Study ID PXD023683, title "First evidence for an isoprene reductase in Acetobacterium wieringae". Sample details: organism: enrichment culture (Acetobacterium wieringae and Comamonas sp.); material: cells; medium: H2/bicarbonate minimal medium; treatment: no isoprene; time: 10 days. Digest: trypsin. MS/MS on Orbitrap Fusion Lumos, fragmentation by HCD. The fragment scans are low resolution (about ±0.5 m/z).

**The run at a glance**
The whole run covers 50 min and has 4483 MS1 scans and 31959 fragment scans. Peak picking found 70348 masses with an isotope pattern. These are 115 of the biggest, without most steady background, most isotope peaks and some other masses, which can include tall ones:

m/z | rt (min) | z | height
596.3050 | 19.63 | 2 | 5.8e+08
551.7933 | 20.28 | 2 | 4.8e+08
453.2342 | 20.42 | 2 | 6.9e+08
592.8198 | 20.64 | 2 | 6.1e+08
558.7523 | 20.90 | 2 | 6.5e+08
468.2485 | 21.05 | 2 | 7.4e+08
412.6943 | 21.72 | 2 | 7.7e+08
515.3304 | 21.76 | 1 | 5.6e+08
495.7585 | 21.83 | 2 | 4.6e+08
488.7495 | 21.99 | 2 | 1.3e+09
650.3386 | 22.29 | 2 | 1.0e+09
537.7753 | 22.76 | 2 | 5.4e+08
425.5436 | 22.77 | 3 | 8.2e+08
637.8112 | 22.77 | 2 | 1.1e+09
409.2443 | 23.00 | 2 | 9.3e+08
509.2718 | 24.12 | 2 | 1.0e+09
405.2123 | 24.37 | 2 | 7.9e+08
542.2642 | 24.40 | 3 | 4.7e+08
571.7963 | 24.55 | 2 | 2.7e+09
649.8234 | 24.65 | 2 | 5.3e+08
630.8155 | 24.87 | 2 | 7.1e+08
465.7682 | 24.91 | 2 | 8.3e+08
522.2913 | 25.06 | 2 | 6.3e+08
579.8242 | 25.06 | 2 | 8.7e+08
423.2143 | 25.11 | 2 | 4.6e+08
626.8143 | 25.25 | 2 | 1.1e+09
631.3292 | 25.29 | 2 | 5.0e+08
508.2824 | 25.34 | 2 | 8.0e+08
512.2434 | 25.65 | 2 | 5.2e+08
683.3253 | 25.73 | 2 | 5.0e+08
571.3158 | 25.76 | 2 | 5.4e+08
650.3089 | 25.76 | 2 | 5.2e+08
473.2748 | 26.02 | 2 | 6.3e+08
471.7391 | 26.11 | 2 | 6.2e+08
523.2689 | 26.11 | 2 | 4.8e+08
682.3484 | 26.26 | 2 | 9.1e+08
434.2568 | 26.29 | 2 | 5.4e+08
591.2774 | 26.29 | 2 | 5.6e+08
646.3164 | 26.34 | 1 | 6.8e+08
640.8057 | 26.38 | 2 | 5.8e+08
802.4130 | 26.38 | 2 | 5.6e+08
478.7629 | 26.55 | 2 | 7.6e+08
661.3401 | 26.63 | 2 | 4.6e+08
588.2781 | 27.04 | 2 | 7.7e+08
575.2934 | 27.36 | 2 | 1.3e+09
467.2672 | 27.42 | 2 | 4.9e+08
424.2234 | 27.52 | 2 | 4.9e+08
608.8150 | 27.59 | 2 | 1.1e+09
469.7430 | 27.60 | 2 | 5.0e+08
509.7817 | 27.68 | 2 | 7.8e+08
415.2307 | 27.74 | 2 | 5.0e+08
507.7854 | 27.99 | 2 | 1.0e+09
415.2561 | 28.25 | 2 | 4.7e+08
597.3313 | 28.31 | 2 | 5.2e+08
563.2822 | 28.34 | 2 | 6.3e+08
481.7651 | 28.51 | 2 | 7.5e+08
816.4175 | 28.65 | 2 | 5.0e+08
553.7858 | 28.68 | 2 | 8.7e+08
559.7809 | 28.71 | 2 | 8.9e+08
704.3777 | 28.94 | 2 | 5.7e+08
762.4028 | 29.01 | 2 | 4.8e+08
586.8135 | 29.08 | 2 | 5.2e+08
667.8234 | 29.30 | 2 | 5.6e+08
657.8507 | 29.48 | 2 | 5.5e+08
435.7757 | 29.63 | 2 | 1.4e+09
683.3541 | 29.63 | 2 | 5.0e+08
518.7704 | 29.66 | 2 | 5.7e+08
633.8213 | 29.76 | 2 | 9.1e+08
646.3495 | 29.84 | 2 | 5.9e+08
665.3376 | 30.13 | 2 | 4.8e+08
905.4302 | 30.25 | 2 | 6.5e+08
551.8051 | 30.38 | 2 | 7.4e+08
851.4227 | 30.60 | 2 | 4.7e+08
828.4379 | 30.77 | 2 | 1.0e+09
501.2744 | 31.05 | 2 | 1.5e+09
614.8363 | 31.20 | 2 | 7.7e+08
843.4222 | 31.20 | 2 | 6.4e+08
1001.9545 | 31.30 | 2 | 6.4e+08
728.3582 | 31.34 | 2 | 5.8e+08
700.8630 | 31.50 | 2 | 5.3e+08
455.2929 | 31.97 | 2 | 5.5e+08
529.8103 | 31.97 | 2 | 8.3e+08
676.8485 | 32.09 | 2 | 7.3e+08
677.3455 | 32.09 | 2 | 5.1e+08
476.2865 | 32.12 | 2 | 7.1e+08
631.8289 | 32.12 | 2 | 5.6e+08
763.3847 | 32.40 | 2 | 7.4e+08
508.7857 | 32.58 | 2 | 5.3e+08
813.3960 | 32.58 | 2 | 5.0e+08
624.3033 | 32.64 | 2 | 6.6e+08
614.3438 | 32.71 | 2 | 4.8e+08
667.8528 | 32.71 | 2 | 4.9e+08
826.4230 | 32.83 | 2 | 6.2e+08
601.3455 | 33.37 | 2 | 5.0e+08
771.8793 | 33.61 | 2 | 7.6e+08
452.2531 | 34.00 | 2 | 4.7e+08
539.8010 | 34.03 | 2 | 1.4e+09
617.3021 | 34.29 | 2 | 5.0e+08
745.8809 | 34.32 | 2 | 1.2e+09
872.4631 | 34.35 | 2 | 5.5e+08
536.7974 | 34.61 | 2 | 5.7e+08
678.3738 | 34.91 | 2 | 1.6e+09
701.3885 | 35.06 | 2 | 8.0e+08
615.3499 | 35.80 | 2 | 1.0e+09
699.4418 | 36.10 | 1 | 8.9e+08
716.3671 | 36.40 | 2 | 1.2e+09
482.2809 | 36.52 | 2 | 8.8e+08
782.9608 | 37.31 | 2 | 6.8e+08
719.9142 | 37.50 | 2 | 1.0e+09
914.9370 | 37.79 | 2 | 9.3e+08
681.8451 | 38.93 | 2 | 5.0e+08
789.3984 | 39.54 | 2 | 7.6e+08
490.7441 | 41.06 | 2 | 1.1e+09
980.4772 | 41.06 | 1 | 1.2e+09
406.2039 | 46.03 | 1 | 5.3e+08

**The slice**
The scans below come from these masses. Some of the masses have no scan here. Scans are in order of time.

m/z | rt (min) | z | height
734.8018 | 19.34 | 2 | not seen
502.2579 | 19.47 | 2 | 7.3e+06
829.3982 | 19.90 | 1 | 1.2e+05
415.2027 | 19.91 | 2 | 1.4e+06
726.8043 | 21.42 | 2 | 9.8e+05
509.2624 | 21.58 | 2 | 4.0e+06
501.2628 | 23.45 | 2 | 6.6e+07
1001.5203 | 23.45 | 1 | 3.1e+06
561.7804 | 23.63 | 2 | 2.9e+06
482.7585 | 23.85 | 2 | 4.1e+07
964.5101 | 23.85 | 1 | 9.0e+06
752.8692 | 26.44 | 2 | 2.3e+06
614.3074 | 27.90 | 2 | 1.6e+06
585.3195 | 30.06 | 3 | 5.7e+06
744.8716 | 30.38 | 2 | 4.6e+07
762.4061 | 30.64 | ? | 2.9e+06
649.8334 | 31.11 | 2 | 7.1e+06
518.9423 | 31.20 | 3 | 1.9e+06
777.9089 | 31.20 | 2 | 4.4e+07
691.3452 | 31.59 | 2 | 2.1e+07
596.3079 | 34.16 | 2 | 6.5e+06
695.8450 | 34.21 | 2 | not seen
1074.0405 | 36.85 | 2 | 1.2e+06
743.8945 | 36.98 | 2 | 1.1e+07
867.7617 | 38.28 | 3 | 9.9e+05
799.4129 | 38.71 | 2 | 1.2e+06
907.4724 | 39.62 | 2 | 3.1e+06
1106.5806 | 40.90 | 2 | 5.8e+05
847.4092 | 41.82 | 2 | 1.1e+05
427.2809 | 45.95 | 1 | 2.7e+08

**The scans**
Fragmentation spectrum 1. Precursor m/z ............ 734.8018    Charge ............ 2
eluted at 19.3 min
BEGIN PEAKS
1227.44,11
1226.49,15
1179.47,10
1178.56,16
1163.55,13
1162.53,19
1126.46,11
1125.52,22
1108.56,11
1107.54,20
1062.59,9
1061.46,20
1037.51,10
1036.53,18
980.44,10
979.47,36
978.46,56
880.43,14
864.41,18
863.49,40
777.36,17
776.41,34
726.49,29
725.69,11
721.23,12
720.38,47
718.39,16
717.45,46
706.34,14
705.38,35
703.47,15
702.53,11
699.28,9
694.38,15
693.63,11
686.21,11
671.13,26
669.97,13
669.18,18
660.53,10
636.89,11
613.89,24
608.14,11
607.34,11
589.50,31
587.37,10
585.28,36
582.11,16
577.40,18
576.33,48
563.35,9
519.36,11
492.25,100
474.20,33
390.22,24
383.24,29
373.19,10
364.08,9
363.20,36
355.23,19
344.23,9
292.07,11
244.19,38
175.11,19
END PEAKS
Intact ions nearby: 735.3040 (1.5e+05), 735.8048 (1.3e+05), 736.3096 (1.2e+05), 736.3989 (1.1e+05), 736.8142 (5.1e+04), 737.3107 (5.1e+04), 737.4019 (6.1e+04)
Leading candidate: GGQTM(+15.99)DSAEGESQR
Certainty: firm, 99%
Ion assignments: 175.11 y1 +R | 390.22 y3 +SQ | 519.36 y4 +E | 576.33 y5 +G | 705.38 y6 +E | 776.41 y7 +A | 863.49 y8 +S | 978.46 y9 +D | 1125.52 y10 +M(+15.99) | 563.35 y10^2 | 1226.49 y11 +T | 613.89 y11^2 | 344.23 b4 | 373.19 y3-NH3 | 474.20 b5-NH3 | 1061.46 b11-H2O | 577.40 y5 M+1 | 777.36 y7 M+1 | 864.41 y8 M+1 | 979.47 y9 M+1 | 1062.59 b11-H2O M+1 | 1126.46 y10 M+1 | 1227.44 y11 M+1

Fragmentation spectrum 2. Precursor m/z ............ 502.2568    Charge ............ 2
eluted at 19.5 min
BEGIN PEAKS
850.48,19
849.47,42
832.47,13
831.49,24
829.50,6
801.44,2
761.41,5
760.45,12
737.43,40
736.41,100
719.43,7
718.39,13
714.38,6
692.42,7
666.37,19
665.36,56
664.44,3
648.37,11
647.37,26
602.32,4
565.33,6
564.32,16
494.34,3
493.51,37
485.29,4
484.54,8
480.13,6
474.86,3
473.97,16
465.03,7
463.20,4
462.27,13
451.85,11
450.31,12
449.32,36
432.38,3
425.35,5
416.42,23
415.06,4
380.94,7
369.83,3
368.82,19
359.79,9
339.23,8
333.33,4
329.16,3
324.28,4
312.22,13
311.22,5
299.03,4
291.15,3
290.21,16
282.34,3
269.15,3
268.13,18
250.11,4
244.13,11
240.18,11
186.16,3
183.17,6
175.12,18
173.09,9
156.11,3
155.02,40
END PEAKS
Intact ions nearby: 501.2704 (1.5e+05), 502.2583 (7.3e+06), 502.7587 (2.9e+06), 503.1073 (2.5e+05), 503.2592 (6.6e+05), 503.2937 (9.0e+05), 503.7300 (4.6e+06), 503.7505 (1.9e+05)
Leading candidate: GPIATDHHR
Certainty: firm, 99%
Ion assignments: 175.12 y1 +R | 312.22 y2 +H | 449.32 y3 +H | 564.32 y4 +D | 665.36 y5 +T | 333.33 y5^2 | 736.41 y6 +A | 368.82 y6^2 | 849.47 y7 +I | 425.35 y7^2 | 473.97 y8^2 +P | 155.02 b2 +GP | 268.13 b3 +I | 339.23 b4 +A | 692.42 b7 +TDH | 829.50 b8 +H | 647.37 y5-H2O | 718.39 y6-H2O | 831.49 y7-H2O | 416.42 y7-H2O^2 | 250.11 b3-H2O | 240.18 a3 | 311.22 a4 | 801.44 a8 | 493.51 parent-H2O^2 | 450.31 y3 M+1 | 565.33 y4 M+1 | 666.37 y5 M+1 | 737.43 y6 M+1 | 850.48 y7 M+1

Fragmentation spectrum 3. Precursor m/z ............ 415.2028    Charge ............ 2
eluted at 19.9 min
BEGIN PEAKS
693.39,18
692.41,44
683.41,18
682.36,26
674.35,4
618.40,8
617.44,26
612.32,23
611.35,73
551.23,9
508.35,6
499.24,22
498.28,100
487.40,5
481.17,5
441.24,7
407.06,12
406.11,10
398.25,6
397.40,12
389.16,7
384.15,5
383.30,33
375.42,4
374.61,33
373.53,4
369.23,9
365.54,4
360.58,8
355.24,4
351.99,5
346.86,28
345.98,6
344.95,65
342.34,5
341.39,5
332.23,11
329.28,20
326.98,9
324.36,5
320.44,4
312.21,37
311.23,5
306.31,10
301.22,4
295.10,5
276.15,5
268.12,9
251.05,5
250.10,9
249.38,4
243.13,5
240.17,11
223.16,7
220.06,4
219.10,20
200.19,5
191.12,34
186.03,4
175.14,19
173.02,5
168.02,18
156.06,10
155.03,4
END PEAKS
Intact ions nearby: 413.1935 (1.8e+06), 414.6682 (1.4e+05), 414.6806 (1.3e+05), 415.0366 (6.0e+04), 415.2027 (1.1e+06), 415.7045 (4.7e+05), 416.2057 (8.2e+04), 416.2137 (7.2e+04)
Leading candidate: M(+15.99)ALGEHR
Certainty: firm, 99%
Ion assignments: 175.14 y1 +R | 312.21 y2 +H | 441.24 y3 +E | 498.28 y4 +G | 611.35 y5 +L | 306.31 y5^2 | 682.36 y6 +A | 219.10 b2 +M(+15.99)A | 332.23 b3 +L | 389.16 b4 +G | 191.12 a2 | 406.11 parent-H2O^2 | 499.24 y4 M+1 | 612.32 y5 M+1

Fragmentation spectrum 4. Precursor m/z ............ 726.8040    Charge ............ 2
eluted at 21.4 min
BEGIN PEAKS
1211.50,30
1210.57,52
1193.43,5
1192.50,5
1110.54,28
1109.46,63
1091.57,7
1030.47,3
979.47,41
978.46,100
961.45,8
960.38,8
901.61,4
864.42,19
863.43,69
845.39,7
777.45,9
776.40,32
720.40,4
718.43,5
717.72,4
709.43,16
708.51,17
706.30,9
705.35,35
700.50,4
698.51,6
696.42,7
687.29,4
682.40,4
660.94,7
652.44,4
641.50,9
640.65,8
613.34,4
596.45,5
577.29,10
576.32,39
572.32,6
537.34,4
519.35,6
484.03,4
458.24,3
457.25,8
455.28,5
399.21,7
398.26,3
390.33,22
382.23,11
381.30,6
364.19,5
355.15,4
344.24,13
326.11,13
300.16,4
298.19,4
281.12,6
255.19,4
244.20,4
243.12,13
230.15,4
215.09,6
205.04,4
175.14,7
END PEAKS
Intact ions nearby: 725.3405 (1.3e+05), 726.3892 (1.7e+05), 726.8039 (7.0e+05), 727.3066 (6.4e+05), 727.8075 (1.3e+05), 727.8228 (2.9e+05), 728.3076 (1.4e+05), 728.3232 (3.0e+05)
Relative to scan 1, this peptide measures about 16.00 Da lighter. Shared peaks include that scan's y1, y3, y4, y5, y6, y7, y8 and y9. Shifted by that mass: scan 1's y10 to 1109.46, y11 to 1210.57.
Leading candidate: GGQTMDSAEGESQR
Certainty: firm, 99%
Ion assignments: 175.14 y1 +R | 390.33 y3 +SQ | 519.35 y4 +E | 576.32 y5 +G | 705.35 y6 +E | 776.40 y7 +A | 863.43 y8 +S | 978.46 y9 +D | 1109.46 y10 +M | 1210.57 y11 +T | 698.51 y13^2 +GQ | 243.12 b3 +GGQ | 344.24 b4 +T | 687.29 y6-H2O | 845.39 y8-H2O | 960.38 y9-H2O | 961.45 y9-NH3 | 1091.57 y10-H2O | 1192.50 y11-H2O | 1193.43 y11-NH3 | 326.11 b4-H2O | 457.25 b5-H2O | 572.32 b6-H2O | 215.09 a3 | 720.40 a8 | 577.29 y5 M+1 | 706.30 y6 M+1 | 777.45 y7 M+1 | 864.42 y8 M+1 | 979.47 y9 M+1 | 1110.54 y10 M+1 | 1211.50 y11 M+1

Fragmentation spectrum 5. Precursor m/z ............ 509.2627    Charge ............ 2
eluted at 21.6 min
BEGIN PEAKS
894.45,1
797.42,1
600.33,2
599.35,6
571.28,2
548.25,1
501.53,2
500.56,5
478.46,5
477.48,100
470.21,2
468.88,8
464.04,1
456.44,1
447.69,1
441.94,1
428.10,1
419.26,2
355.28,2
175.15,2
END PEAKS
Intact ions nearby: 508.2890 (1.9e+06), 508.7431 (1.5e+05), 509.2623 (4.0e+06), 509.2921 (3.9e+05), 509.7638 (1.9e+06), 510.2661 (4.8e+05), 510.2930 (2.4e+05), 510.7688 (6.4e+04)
Leading candidate: RAIEEPM(+15.99)R
Certainty: good, 90%
Ion assignments: 175.15 y1 +R | 419.26 y3 +PM(+15.99) | 470.21 b4 | 599.35 b5 +E | 500.56 parent-H2O^2 | 600.33 b5 M+1

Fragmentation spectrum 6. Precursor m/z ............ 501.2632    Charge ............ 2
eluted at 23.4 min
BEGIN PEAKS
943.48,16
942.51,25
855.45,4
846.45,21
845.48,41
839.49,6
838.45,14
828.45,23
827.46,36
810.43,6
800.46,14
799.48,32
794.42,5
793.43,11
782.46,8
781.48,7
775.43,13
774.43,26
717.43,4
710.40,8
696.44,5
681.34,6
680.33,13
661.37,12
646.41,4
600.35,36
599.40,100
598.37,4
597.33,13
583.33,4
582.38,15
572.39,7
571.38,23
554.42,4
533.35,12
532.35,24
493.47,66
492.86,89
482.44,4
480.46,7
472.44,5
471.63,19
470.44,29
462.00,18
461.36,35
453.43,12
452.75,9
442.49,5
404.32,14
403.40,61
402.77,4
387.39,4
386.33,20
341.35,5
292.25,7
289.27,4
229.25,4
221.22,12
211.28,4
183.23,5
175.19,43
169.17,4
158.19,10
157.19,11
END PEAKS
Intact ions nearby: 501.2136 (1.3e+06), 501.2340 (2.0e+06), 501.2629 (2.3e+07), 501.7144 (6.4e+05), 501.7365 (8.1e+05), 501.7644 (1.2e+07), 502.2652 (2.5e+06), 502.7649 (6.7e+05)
Against scan 5, the neutral mass is about 16.00 Da lighter. Shared peaks include scan 5's b4, b5 and y1. Moved by the same mass: scan 5's y3 to 403.40.
Leading candidate: RAIEEPMR
Certainty: firm, 99%
Ion assignments: 175.19 y1 +R | 403.40 y3 +PM | 532.35 y4 +E | 661.37 y5 +E | 774.43 y6 +I | 845.48 y7 +A | 341.35 b3 +RAI | 470.44 b4 +E | 599.40 b5 +E | 696.44 b6 +P | 827.46 b7 +M | 157.19 y1-H2O | 289.27 y2-NH3 | 386.33 y3-NH3 | 211.28 b2-NH3 | 582.38 b5-NH3 | 810.43 b7-NH3 | 571.38 a5 | 387.39 y3-NH3 M+1 | 404.32 y3 M+1 | 583.33 b5-NH3 M+1 | 600.35 b5 M+1 | 775.43 y6 M+1 | 846.45 y7 M+1

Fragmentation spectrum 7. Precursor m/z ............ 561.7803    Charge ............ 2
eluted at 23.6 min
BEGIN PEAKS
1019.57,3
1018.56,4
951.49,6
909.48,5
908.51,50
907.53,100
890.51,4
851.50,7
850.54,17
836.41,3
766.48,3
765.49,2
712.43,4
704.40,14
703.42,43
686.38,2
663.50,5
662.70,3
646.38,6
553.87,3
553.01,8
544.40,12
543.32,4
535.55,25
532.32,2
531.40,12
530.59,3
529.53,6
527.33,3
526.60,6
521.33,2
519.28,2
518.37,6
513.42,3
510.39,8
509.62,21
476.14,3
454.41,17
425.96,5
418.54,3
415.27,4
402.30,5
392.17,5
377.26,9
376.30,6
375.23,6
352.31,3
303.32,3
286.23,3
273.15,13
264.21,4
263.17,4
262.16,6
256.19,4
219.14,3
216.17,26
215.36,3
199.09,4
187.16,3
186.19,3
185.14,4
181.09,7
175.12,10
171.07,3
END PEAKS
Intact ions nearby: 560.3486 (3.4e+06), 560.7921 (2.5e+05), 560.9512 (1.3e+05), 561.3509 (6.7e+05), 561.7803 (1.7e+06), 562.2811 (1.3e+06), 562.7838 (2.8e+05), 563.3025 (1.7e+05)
Leading candidate: SQGFGDEVKR
Certainty: firm, 99%
Ion assignments: 175.12 y1 +R | 303.32 y2 +K | 531.40 y4 +EV | 646.38 y5 +D | 703.42 y6 +G | 850.54 y7 +F | 907.53 y8 +G | 454.41 y8^2 | 216.17 b2 +SQ | 273.15 b3 +G | 286.23 y2-NH3 | 513.42 y4-H2O | 686.38 y6-NH3 | 890.51 y8-NH3 | 1018.56 y9-NH3 | 199.09 b2-NH3 | 256.19 b3-NH3 | 392.17 a4 | 553.01 parent-H2O^2 | 532.32 y4 M+1 | 704.40 y6 M+1 | 851.50 y7 M+1 | 908.51 y8 M+1 | 1019.57 y9-NH3 M+1

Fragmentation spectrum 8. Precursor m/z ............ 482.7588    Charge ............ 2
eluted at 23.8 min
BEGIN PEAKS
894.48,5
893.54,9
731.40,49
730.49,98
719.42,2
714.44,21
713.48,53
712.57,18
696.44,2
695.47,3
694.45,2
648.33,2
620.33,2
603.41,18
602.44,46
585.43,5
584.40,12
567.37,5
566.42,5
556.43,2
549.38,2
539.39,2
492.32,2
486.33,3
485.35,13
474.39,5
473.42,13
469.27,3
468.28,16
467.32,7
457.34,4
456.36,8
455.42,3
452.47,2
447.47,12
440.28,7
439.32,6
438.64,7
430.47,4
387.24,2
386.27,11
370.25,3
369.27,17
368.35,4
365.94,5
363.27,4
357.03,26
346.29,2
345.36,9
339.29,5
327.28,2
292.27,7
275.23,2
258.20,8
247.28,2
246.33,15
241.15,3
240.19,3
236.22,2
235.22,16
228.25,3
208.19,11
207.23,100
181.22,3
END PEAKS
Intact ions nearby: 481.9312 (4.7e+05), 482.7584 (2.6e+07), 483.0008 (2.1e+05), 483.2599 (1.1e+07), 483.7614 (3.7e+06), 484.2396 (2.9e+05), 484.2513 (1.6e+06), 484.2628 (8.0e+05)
Leading candidate: AYQEQVVK
Certainty: firm, 99%
Ion assignments: 246.33 y2 +VK | 345.36 y3 +V | 473.42 y4 +Q | 602.44 y5 +E | 730.49 y6 +Q | 365.94 y6^2 | 893.54 y7 +Y | 447.47 y7^2 | 235.22 b2 +AY | 363.27 b3 +Q | 492.32 b4 +E | 620.33 b5 +Q | 719.42 b6 +V | 228.25 y2-H2O | 327.28 y3-H2O | 455.42 y4-H2O | 456.36 y4-NH3 | 584.40 y5-H2O | 712.57 y6-H2O | 713.48 y6-NH3 | 357.03 y6-H2O^2 | 207.23 a2 | 603.41 y5 M+1 | 714.44 y6-NH3 M+1 | 731.40 y6 M+1 | 894.48 y7 M+1

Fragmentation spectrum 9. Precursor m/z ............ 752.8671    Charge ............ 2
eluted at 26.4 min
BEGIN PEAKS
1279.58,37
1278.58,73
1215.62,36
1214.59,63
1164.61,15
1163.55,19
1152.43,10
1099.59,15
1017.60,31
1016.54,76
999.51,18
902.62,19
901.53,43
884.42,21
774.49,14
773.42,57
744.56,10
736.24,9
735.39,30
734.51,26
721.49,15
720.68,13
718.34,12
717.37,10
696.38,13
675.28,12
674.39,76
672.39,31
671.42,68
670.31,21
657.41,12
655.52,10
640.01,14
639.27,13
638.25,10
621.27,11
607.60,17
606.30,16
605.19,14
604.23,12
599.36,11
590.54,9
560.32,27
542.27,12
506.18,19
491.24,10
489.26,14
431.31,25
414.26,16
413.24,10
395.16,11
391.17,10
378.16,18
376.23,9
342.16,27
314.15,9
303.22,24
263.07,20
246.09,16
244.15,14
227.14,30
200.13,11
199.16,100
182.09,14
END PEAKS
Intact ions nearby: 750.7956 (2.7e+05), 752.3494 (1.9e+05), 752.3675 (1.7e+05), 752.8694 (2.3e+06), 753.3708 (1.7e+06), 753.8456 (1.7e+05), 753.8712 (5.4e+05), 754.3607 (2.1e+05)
Leading candidate: LIDM(+15.99)DQVNEQGVK
Certainty: firm, 99%
Ion assignments: 246.09 y2 +VK | 303.22 y3 +G | 431.31 y4 +Q | 560.32 y5 +E | 674.39 y6 +N | 773.42 y7 +V | 901.53 y8 +Q | 1016.54 y9 +D | 1163.55 y10 +M(+15.99) | 1278.58 y11 +D | 640.01 y11^2 | 696.38 y12^2 +I | 227.14 b2 +LI | 342.16 b3 +D | 489.26 b4 +M(+15.99) | 604.23 b5 +D | 413.24 y4-H2O | 414.26 y4-NH3 | 542.27 y5-H2O | 884.42 y8-NH3 | 999.51 y9-NH3 | 199.16 a2 | 314.15 a3 | 675.28 y6 M+1 | 774.49 y7 M+1 | 902.62 y8 M+1 | 1017.60 y9 M+1 | 1164.61 y10 M+1 | 1279.58 y11 M+1

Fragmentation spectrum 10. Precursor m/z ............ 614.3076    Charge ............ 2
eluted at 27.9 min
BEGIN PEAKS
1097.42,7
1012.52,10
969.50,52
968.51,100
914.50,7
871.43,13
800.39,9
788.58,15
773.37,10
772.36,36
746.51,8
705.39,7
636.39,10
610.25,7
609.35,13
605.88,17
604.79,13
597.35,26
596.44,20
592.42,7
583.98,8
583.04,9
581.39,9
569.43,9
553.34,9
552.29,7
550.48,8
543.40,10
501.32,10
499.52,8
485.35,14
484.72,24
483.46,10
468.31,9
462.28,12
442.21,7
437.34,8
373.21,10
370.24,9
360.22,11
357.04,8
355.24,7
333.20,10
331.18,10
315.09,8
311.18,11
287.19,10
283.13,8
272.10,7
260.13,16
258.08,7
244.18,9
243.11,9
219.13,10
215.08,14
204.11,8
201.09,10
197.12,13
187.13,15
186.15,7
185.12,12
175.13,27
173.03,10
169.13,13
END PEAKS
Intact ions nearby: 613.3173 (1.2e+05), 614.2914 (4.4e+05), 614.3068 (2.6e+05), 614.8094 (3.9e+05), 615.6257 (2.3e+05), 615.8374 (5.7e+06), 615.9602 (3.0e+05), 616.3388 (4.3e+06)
Leading candidate: MKPVYFEEGK
Certainty: firm, 99%
Ion assignments: 204.11 y2 +GK | 333.20 y3 +E | 462.28 y4 +E | 609.35 y5 +F | 772.36 y6 +Y | 871.43 y7 +V | 968.51 y8 +P | 484.72 y8^2 | 260.13 b2 +MK | 187.13 y2-NH3 | 315.09 y3-H2O | 592.42 y5-NH3 | 243.11 b2-NH3 | 773.37 y6 M+1 | 969.50 y8 M+1

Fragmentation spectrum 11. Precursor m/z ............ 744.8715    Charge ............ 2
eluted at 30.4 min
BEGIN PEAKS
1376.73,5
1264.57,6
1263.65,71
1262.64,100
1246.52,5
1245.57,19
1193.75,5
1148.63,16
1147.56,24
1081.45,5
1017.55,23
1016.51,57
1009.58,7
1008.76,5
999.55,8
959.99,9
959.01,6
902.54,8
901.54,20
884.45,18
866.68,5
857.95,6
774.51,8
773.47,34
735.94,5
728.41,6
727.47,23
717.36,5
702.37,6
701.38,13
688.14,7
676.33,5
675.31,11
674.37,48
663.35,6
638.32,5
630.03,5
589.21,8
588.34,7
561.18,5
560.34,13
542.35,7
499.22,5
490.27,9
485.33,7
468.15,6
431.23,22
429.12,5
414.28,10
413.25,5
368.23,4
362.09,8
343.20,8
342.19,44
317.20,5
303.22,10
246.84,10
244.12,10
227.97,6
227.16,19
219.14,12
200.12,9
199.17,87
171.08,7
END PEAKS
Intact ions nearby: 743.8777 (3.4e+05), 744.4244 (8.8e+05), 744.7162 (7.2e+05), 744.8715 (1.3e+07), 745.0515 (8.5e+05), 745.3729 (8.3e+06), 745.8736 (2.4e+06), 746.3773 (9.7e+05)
Compared with scan 9, the neutral mass is about 15.99 Da lighter. The peaks in common include scan 9's b3, y3, y4, y5, y6, y7, y8 and y9. Shifted by that mass: that scan's b5 to 588.34, y10 to 1147.56, y11 to 1262.64.
Leading candidate: LIDMDQVNEQGVK
Certainty: firm, 99%
Ion assignments: 303.22 y3 +GVK | 431.23 y4 +Q | 560.34 y5 +E | 674.37 y6 +N | 773.47 y7 +V | 901.54 y8 +Q | 1016.51 y9 +D | 1147.56 y10 +M | 1262.64 y11 +D | 227.16 b2 +LI | 342.19 b3 +D | 588.34 b5 +MD | 413.25 y4-H2O | 414.28 y4-NH3 | 542.35 y5-H2O | 884.45 y8-NH3 | 999.55 y9-NH3 | 1245.57 y11-NH3 | 199.17 a2 | 735.94 parent-H2O^2 | 561.18 y5 M+1 | 675.31 y6 M+1 | 774.51 y7 M+1 | 902.54 y8 M+1 | 1017.55 y9 M+1 | 1148.63 y10 M+1 | 1246.52 y11-NH3 M+1 | 1263.65 y11 M+1

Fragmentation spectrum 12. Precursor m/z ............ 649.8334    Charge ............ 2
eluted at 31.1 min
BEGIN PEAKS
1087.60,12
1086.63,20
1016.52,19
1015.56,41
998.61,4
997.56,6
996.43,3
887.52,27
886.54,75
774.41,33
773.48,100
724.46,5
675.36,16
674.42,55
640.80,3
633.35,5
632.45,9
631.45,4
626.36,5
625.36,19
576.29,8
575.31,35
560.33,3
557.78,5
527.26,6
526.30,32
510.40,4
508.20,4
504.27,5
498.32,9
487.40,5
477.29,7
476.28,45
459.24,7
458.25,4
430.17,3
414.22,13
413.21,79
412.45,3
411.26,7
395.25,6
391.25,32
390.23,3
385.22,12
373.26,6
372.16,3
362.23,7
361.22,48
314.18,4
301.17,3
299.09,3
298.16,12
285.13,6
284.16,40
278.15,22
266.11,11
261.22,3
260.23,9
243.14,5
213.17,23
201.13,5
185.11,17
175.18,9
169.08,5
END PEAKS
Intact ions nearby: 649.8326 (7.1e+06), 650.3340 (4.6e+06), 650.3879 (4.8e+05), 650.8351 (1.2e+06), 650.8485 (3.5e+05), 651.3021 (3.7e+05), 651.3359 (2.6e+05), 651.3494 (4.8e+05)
Leading candidate: DPAEIVVVN(+0.98)GER
Certainty: firm, 98%
Ion assignments: 175.18 y1 +R | 361.22 y3 +GE | 476.28 y4 +N(+0.98) | 575.31 y5 +V | 674.42 y6 +V | 773.48 y7 +V | 886.54 y8 +I | 1015.56 y9 +E | 1086.63 y10 +A | 213.17 b2 +DP | 284.16 b3 +A | 413.21 b4 +E | 526.30 b5 +I | 625.36 b6 +V | 724.46 b7 +V | 458.25 y4-H2O | 459.24 y4-NH3 | 997.56 y9-H2O | 266.11 b3-H2O | 395.25 b4-H2O | 185.11 a2 | 385.22 a4 | 498.32 a5 | 362.23 y3 M+1 | 414.22 b4 M+1 | 477.29 y4 M+1 | 527.26 b5 M+1 | 576.29 y5 M+1 | 626.36 b6 M+1 | 675.36 y6 M+1 | 774.41 y7 M+1 | 887.52 y8 M+1 | 1016.52 y9 M+1 | 1087.60 y10 M+1

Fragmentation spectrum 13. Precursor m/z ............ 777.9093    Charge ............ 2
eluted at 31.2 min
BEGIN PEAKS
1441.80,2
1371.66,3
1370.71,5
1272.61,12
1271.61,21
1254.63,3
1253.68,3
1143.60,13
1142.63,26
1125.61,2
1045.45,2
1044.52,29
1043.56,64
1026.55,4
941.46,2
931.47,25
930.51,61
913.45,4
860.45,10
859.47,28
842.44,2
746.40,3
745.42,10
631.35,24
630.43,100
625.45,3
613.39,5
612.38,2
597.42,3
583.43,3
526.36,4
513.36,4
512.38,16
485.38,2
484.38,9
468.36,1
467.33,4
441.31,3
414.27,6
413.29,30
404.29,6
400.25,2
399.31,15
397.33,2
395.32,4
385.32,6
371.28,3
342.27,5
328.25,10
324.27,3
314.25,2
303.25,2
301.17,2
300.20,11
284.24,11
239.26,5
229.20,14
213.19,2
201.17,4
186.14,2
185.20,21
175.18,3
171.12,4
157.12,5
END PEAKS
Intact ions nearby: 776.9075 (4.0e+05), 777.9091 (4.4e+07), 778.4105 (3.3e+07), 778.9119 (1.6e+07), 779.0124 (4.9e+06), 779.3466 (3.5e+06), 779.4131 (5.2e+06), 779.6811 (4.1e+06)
Leading candidate: IAVEVIANDPETQR
Certainty: firm, 99%
Ion assignments: 175.18 y1 +R | 303.25 y2 +Q | 404.29 y3 +T | 630.43 y5 +PE | 745.42 y6 +D | 859.47 y7 +N | 930.51 y8 +A | 1043.56 y9 +I | 1142.63 y10 +V | 1271.61 y11 +E | 1370.71 y12 +V | 1441.80 y13 +A | 185.20 b2 +IA | 284.24 b3 +V | 413.29 b4 +E | 512.38 b5 +V | 625.45 b6 +I | 612.38 y5-H2O | 613.39 y5-NH3 | 842.44 y7-NH3 | 913.45 y8-NH3 | 1026.55 y9-NH3 | 1125.61 y10-NH3 | 1253.68 y11-H2O | 1254.63 y11-NH3 | 395.32 b4-H2O | 385.32 a4 | 484.38 a5 | 597.42 a6 | 414.27 b4 M+1 | 513.36 b5 M+1 | 631.35 y5 M+1 | 746.40 y6 M+1 | 860.45 y7 M+1 | 931.47 y8 M+1 | 1044.52 y9 M+1 | 1143.60 y10 M+1 | 1272.61 y11 M+1 | 1371.66 y12 M+1

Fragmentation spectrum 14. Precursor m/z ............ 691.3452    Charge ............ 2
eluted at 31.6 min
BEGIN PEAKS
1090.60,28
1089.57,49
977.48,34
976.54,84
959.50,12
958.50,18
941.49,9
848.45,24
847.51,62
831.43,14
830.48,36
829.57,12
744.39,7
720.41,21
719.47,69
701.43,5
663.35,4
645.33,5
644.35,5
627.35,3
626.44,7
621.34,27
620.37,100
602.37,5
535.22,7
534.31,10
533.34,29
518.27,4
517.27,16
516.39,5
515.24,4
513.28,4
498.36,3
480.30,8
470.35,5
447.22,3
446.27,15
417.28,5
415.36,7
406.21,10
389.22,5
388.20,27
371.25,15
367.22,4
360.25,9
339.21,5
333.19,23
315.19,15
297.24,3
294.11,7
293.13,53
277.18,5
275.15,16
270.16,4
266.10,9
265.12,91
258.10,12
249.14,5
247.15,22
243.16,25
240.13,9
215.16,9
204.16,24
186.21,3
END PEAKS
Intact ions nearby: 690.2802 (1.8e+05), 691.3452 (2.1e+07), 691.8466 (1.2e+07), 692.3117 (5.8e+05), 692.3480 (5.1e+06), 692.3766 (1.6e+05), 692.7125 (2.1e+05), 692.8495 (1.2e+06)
Leading candidate: EYLEQVSSLEGK
Certainty: firm, 99%
Ion assignments: 204.16 y2 +GK | 333.19 y3 +E | 446.27 y4 +L | 533.34 y5 +S | 620.37 y6 +S | 719.47 y7 +V | 360.25 y7^2 | 847.51 y8 +Q | 976.54 y9 +E | 1089.57 y10 +L | 293.13 b2 +EY | 406.21 b3 +L | 535.22 b4 +E | 663.35 b5 +Q | 186.21 y2-H2O | 315.19 y3-H2O | 515.24 y5-H2O | 516.39 y5-NH3 | 602.37 y6-H2O | 701.43 y7-H2O | 829.57 y8-H2O | 830.48 y8-NH3 | 958.50 y9-H2O | 275.15 b2-H2O | 388.20 b3-H2O | 517.27 b4-H2O | 645.33 b5-H2O | 744.39 b6-H2O | 265.12 a2 | 447.22 y4 M+1 | 534.31 y5 M+1 | 621.34 y6 M+1 | 720.41 y7 M+1 | 848.45 y8 M+1 | 977.48 y9 M+1 | 1090.60 y10 M+1

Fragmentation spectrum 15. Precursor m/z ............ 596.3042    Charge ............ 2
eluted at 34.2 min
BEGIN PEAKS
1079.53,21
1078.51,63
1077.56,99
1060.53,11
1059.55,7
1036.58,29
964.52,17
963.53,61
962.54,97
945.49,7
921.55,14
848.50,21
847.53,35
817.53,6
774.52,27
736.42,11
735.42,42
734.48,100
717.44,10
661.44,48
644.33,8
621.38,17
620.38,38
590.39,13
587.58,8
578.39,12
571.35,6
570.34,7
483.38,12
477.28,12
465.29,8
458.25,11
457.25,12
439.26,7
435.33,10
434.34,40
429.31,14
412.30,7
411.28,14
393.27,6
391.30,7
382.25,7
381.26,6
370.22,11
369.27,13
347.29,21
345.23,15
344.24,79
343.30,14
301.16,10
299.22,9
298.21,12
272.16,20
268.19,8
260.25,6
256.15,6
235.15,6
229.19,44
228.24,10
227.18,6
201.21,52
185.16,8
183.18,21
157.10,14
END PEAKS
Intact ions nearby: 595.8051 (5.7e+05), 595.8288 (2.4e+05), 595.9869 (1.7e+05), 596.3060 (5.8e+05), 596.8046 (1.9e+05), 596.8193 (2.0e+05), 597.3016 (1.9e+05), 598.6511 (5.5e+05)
Leading candidate: LDDINWSSIK picked at isotope +1
Certainty: good, 90%
Ion assignments: 260.25 y2 +IK | 347.29 y3 +S | 434.34 y4 +S | 620.38 y5 +W | 734.48 y6 +N | 847.53 y7 +I | 962.54 y8 +D | 1077.56 y9 +D | 229.19 b2 +LD | 344.24 b3 +D | 457.25 b4 +I | 571.35 b5 +N | 717.44 y6-NH3 | 945.49 y8-NH3 | 1059.55 y9-H2O | 1060.53 y9-NH3 | 439.26 b4-H2O | 201.21 a2 | 429.31 a4 | 435.33 y4 M+1 | 621.38 y5 M+1 | 735.42 y6 M+1 | 848.50 y7 M+1 | 963.53 y8 M+1 | 1078.51 y9 M+1

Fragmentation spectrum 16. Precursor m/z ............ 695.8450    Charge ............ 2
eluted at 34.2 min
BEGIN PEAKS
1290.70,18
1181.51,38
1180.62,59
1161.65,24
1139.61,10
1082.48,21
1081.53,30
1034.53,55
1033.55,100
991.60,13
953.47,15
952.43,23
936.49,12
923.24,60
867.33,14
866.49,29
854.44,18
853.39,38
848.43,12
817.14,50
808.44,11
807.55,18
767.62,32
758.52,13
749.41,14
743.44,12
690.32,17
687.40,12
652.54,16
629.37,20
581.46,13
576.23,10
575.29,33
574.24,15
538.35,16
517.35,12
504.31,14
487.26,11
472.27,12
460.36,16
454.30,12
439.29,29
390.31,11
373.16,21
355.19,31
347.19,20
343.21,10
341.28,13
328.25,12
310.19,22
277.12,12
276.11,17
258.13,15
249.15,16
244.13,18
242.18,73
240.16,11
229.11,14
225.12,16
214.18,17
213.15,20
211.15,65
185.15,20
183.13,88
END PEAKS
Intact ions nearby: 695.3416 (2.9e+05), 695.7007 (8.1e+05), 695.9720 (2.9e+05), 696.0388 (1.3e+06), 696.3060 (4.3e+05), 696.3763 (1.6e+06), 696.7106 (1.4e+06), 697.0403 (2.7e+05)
Leading candidate: PIVEVYDANNEK
Certainty: firm, 99%
Ion assignments: 276.11 y2 +EK | 390.31 y3 +N | 504.31 y4 +N | 575.29 y5 +A | 690.32 y6 +D | 853.39 y7 +Y | 952.43 y8 +V | 1081.53 y9 +E | 1180.62 y10 +V | 211.15 b2 +PI | 310.19 b3 +V | 439.29 b4 +E | 538.35 b5 +V | 258.13 y2-H2O | 373.16 y3-NH3 | 487.26 y4-NH3 | 183.13 a2 | 576.23 y5 M+1 | 854.44 y7 M+1 | 953.47 y8 M+1 | 1082.48 y9 M+1 | 1181.51 y10 M+1

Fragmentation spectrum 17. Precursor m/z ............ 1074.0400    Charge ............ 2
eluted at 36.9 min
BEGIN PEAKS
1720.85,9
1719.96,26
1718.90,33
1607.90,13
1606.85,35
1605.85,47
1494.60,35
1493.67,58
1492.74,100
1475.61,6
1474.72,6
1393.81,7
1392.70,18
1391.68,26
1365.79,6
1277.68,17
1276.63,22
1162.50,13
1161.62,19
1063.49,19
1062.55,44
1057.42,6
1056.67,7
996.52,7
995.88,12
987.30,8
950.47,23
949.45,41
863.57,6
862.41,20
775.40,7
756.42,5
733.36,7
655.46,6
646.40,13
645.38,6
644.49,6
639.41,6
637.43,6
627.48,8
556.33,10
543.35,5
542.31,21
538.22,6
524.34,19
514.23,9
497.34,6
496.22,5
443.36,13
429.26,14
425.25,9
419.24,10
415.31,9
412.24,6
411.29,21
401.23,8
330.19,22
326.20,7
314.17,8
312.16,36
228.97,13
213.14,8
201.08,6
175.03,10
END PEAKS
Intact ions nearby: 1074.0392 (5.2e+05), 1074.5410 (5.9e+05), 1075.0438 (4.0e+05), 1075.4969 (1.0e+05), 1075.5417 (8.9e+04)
Leading candidate: VETVLITDDVISSENIEDR
Certainty: firm, 99%
Ion assignments: 175.03 y1 +R | 419.24 y3 +ED | 646.40 y5 +NI | 775.40 y6 +E | 862.41 y7 +S | 949.45 y8 +S | 1062.55 y9 +I | 1161.62 y10 +V | 1276.63 y11 +D | 1391.68 y12 +D | 1492.74 y13 +T | 1605.85 y14 +I | 1718.90 y15 +L | 228.97 b2 +VE | 330.19 b3 +T | 429.26 b4 +V | 542.31 b5 +L | 655.46 b6 +I | 756.42 b7 +T | 1474.72 y13-H2O | 1475.61 y13-NH3 | 312.16 b3-H2O | 411.29 b4-H2O | 524.34 b5-H2O | 637.43 b6-H2O | 201.08 a2 | 627.48 a6 | 401.23 a4 or y3-H2O | 514.23 y4-H2O or a5 | 543.35 b5 M+1 | 863.57 y7 M+1 | 950.47 y8 M+1 | 1063.49 y9 M+1 | 1162.50 y10 M+1 | 1277.68 y11 M+1 | 1392.70 y12 M+1 | 1493.67 y13 M+1 | 1606.85 y14 M+1 | 1719.96 y15 M+1

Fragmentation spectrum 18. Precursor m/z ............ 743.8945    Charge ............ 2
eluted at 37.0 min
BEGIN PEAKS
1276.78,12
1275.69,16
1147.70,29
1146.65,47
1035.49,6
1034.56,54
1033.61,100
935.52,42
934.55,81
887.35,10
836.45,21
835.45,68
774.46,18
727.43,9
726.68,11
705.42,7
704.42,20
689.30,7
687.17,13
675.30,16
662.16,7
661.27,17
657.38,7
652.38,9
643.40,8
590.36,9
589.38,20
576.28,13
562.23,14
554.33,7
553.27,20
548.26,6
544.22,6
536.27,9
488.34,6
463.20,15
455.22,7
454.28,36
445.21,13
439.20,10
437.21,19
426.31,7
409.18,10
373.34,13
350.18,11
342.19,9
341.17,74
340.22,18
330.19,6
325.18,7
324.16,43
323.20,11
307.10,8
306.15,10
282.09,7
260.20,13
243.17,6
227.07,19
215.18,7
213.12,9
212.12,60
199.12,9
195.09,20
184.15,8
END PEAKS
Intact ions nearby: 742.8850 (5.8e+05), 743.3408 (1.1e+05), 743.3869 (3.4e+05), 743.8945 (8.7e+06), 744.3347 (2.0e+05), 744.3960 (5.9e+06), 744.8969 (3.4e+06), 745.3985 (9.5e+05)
Leading candidate: NPEIVVMDTDIIK
Certainty: firm, 99%
Ion assignments: 260.20 y2 +IK | 373.34 y3 +I | 488.34 y4 +D | 589.38 y5 +T | 704.42 y6 +D | 835.45 y7 +M | 934.55 y8 +V | 1033.61 y9 +V | 1146.65 y10 +I | 1275.69 y11 +E | 687.17 y12^2 +P | 212.12 b2 +NP | 341.17 b3 +E | 454.28 b4 +I | 553.27 b5 +V | 652.38 b6 +V | 243.17 y2-NH3 | 195.09 b2-NH3 | 323.20 b3-H2O | 324.16 b3-NH3 | 437.21 b4-NH3 | 536.27 b5-NH3 | 184.15 a2 | 426.31 a4 | 455.22 b4 M+1 | 554.33 b5 M+1 | 590.36 y5 M+1 | 705.42 y6 M+1 | 836.45 y7 M+1 | 935.52 y8 M+1 | 1034.56 y9 M+1 | 1147.70 y10 M+1 | 1276.78 y11 M+1

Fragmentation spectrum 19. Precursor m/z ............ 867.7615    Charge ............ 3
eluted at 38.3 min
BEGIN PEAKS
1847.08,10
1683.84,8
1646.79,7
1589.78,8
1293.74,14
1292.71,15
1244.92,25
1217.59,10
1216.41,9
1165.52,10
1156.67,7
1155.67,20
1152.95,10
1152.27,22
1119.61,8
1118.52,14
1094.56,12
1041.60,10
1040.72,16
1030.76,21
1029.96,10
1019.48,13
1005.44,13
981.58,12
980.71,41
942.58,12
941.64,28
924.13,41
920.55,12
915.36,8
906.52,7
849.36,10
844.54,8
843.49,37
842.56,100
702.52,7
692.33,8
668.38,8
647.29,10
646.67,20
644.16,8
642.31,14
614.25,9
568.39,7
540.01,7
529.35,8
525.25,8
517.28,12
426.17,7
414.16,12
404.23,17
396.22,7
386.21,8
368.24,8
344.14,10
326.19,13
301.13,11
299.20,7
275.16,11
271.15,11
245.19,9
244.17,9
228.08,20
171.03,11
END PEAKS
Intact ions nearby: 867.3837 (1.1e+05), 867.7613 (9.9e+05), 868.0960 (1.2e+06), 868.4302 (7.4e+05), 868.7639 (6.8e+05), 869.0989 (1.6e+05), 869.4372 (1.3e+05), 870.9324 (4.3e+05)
Leading candidate: LGGADEVIYFDEHDVVPVEIEGAK
Certainty: firm, 99%
Ion assignments: 275.16 y3 +GAK | 404.23 y4 +E | 517.28 y5 +I | 941.64 y9 | 1040.72 y10 +V | 1155.67 y11 +D | 1292.71 y12 +H | 647.29 y12^2 | 1683.84 y15 +FDE | 1847.08 y16 +Y | 924.13 y16^2 | 980.71 y17^2 +I | 1029.96 y18^2 +V | 1094.56 y19^2 +E | 1152.27 y20^2 +D | 1216.41 y22^2 +GA | 1244.92 y23^2 +G | 171.03 b2 +LG | 228.08 b3 +G | 299.20 b4 +A | 414.16 b5 +D | 642.31 b7 +EV | 702.52 y13-H2O^2 | 396.22 b5-H2O | 525.25 b6-H2O | 271.15 a4 | 614.25 a7 | 386.21 y4-H2O or a5 | 842.56 y8 or y15^2 | 942.58 y9 M+1 | 1041.60 y10 M+1 | 1156.67 y11 M+1 | 1293.74 y12 M+1

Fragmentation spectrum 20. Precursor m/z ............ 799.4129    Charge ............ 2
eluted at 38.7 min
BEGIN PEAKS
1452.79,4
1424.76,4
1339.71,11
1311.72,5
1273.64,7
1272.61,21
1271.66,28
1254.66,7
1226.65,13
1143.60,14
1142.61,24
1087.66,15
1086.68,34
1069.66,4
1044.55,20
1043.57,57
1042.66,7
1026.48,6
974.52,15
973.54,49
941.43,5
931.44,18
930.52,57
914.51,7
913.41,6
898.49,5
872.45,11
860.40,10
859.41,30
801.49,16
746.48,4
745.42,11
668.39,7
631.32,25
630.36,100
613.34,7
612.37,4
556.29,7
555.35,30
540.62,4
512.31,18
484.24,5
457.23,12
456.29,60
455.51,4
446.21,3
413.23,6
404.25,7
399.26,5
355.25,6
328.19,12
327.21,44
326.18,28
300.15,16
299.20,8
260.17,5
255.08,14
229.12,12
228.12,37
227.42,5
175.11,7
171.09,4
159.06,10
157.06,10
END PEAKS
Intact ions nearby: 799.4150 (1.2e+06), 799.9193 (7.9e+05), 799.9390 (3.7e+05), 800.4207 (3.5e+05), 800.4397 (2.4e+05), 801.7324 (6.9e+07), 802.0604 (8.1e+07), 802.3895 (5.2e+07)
Compared with scan 13, this peptide measures about 43.01 Da heavier. Shared peaks include that scan's y3, y5, y6, y7, y8, y9, y10 and y11. Shifted by that mass: scan 13's b2 to 228.12, b3 to 327.21, b4 to 456.29, b5 to 555.35, b6 to 668.39.
Leading candidate: (+43.01)-IAVEVIANDPETQR
Certainty: good, 90%
Ion assignments: 175.11 y1 +R | 404.25 y3 +TQ | 630.36 y5 +PE | 745.42 y6 +D | 859.41 y7 +N | 930.52 y8 +A | 1043.57 y9 +I | 1142.61 y10 +V | 1271.66 y11 +E | 157.06 b1 +(+43.01)-I | 228.12 b2 +A | 327.21 b3 +V | 456.29 b4 +E | 555.35 b5 +V | 668.39 b6 +I | 612.37 y5-H2O | 613.34 y5-NH3 | 913.41 y8-NH3 | 1026.48 y9-NH3 | 1254.66 y11-NH3 | 1424.76 y13-NH3 | 299.20 a3 | 457.23 b4 M+1 | 556.29 b5 M+1 | 631.32 y5 M+1 | 746.48 y6 M+1 | 860.40 y7 M+1 | 931.44 y8 M+1 | 1044.55 y9 M+1 | 1143.60 y10 M+1 | 1272.61 y11 M+1

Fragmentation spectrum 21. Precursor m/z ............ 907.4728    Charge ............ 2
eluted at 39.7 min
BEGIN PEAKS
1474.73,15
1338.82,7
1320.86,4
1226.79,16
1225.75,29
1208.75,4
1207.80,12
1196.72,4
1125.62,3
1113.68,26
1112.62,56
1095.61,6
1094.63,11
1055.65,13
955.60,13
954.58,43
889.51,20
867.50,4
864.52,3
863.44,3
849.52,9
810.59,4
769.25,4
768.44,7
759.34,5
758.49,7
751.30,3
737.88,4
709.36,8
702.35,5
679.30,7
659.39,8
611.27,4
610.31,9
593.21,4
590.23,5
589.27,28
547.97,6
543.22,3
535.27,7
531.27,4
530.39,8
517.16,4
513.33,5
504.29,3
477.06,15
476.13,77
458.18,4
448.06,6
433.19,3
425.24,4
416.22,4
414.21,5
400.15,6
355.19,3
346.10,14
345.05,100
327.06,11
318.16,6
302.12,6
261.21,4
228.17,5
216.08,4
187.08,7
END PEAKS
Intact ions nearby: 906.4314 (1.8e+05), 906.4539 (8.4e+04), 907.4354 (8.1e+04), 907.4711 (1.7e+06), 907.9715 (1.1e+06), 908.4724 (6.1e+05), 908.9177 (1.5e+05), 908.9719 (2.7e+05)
Leading candidate: (+43.01)-DGEMIIGTPVVENAVVK
Certainty: good, 85%
Ion assignments: 416.22 y4 | 530.39 y5 +N | 659.39 y6 +E | 758.49 y7 +V | 954.58 y9 +PV | 1055.65 y10 +T | 1112.62 y11 +G | 1225.75 y12 +I | 1338.82 y13 +I | 216.08 b2 +(+43.01)-DG | 345.05 b3 +E | 476.13 b4 +M | 589.27 b5 +I | 702.35 b6 +I | 759.34 b7 +G | 228.17 y2-H2O | 513.33 y5-NH3 | 1094.63 y11-H2O | 1207.80 y12-H2O | 1320.86 y13-H2O | 327.06 b3-H2O | 458.18 b4-H2O | 477.06 b4 M+1 | 531.27 y5 M+1 | 590.23 b5 M+1 | 955.60 y9 M+1 | 1113.68 y11 M+1 | 1226.79 y12 M+1

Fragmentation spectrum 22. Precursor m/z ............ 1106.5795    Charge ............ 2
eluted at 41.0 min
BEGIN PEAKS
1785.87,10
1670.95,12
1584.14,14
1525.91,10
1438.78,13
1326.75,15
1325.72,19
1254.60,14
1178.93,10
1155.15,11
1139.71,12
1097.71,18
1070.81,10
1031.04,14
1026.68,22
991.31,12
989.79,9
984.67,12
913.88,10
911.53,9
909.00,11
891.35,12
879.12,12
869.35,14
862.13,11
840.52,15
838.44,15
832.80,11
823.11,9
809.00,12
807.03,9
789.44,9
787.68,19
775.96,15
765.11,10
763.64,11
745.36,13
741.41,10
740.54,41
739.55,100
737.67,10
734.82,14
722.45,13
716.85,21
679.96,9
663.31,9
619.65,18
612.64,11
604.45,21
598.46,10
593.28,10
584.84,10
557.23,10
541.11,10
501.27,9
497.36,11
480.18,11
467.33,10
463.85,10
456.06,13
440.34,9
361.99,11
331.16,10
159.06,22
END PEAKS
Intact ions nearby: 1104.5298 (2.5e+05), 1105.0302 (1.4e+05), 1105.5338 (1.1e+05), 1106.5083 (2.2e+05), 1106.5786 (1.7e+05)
Leading candidate: AGLWSDGSLADLDATPPTIALK
Certainty: firm, 99%
Ion assignments: 331.16 y3 +ALK | 739.55 y7 | 840.52 y8 +T | 911.53 y9 +A | 1026.68 y10 +D | 1139.71 y11 +L | 1254.60 y12 +D | 1325.72 y13 +A | 663.31 y13^2 | 1438.78 y14 +L | 1525.91 y15 +S | 763.64 y15^2 | 722.45 y7-NH3 | 497.36 b5-H2O | 869.35 b9-H2O | 1097.71 parent-H2O^2 | 159.06 W immonium | 740.54 y7 M+1 | 1326.75 y13 M+1

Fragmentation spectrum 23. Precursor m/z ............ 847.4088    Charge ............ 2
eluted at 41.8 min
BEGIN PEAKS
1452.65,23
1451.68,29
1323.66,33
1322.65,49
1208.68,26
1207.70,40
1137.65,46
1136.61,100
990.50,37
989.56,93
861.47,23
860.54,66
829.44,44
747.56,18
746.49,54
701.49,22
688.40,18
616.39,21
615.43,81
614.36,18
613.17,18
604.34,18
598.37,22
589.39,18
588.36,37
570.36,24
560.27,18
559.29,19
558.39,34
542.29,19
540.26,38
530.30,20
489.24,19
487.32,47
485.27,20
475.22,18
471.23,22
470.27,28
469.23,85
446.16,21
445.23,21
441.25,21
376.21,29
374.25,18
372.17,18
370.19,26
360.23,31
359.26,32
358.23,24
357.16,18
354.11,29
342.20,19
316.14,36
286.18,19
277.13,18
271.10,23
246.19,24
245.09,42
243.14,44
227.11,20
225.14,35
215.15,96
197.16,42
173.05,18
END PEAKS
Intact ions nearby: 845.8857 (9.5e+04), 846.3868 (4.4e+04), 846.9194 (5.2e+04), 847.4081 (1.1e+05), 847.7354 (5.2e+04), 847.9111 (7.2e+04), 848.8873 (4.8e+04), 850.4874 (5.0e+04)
Leading candidate: ELEDAFENMGAQLVK
Certainty: firm, 99%
Ion assignments: 246.19 y2 +VK | 359.26 y3 +L | 558.39 y5 +AQ | 615.43 y6 +G | 746.49 y7 +M | 860.54 y8 +N | 989.56 y9 +E | 1136.61 y10 +F | 1207.70 y11 +A | 604.34 y11^2 | 1322.65 y12 +D | 1451.68 y13 +E | 243.14 b2 +EL | 372.17 b3 +E | 342.20 y3-NH3 | 598.37 y6-NH3 | 225.14 b2-H2O | 469.23 b4-H2O | 540.26 b5-H2O | 215.15 a2 | 530.30 a5 | 487.32 y4 or b4 | 470.27 b4-H2O M+1 | 616.39 y6 M+1 | 747.56 y7 M+1 | 861.47 y8 M+1 | 990.50 y9 M+1 | 1137.65 y10 M+1 | 1208.68 y11 M+1 | 1323.66 y12 M+1 | 1452.65 y13 M+1

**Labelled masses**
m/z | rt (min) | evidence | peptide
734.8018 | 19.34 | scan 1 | GGQTM(+15.99)DSAEGESQR
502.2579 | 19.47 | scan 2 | GPIATDHHR
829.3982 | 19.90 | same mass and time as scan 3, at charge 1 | M(+15.99)ALGEHR
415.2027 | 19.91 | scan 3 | M(+15.99)ALGEHR
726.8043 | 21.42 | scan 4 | GGQTMDSAEGESQR
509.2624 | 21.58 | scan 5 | RAIEEPM(+15.99)R
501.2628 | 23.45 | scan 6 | RAIEEPMR
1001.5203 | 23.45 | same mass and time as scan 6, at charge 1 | RAIEEPMR
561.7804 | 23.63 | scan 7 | SQGFGDEVKR
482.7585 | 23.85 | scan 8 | AYQEQVVK
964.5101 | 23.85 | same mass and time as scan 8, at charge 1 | AYQEQVVK
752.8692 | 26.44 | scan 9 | LIDM(+15.99)DQVNEQGVK
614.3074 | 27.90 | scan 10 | MKPVYFEEGK
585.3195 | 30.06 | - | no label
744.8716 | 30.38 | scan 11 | LIDMDQVNEQGVK
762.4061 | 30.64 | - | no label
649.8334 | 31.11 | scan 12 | DPAEIVVVN(+0.98)GER
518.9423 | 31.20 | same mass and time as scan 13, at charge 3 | IAVEVIANDPETQR
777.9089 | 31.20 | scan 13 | IAVEVIANDPETQR
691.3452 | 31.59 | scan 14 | EYLEQVSSLEGK
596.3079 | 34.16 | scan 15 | LDDINWSSIK picked at isotope +1
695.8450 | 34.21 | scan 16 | PIVEVYDANNEK
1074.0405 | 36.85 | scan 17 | VETVLITDDVISSENIEDR
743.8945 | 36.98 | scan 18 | NPEIVVMDTDIIK
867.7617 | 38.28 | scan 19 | LGGADEVIYFDEHDVVPVEIEGAK
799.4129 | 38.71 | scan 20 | (+43.01)-IAVEVIANDPETQR
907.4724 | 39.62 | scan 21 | (+43.01)-DGEMIIGTPVVENAVVK
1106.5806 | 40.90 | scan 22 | AGLWSDGSLADLDATPPTIALK
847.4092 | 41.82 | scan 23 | ELEDAFENMGAQLVK
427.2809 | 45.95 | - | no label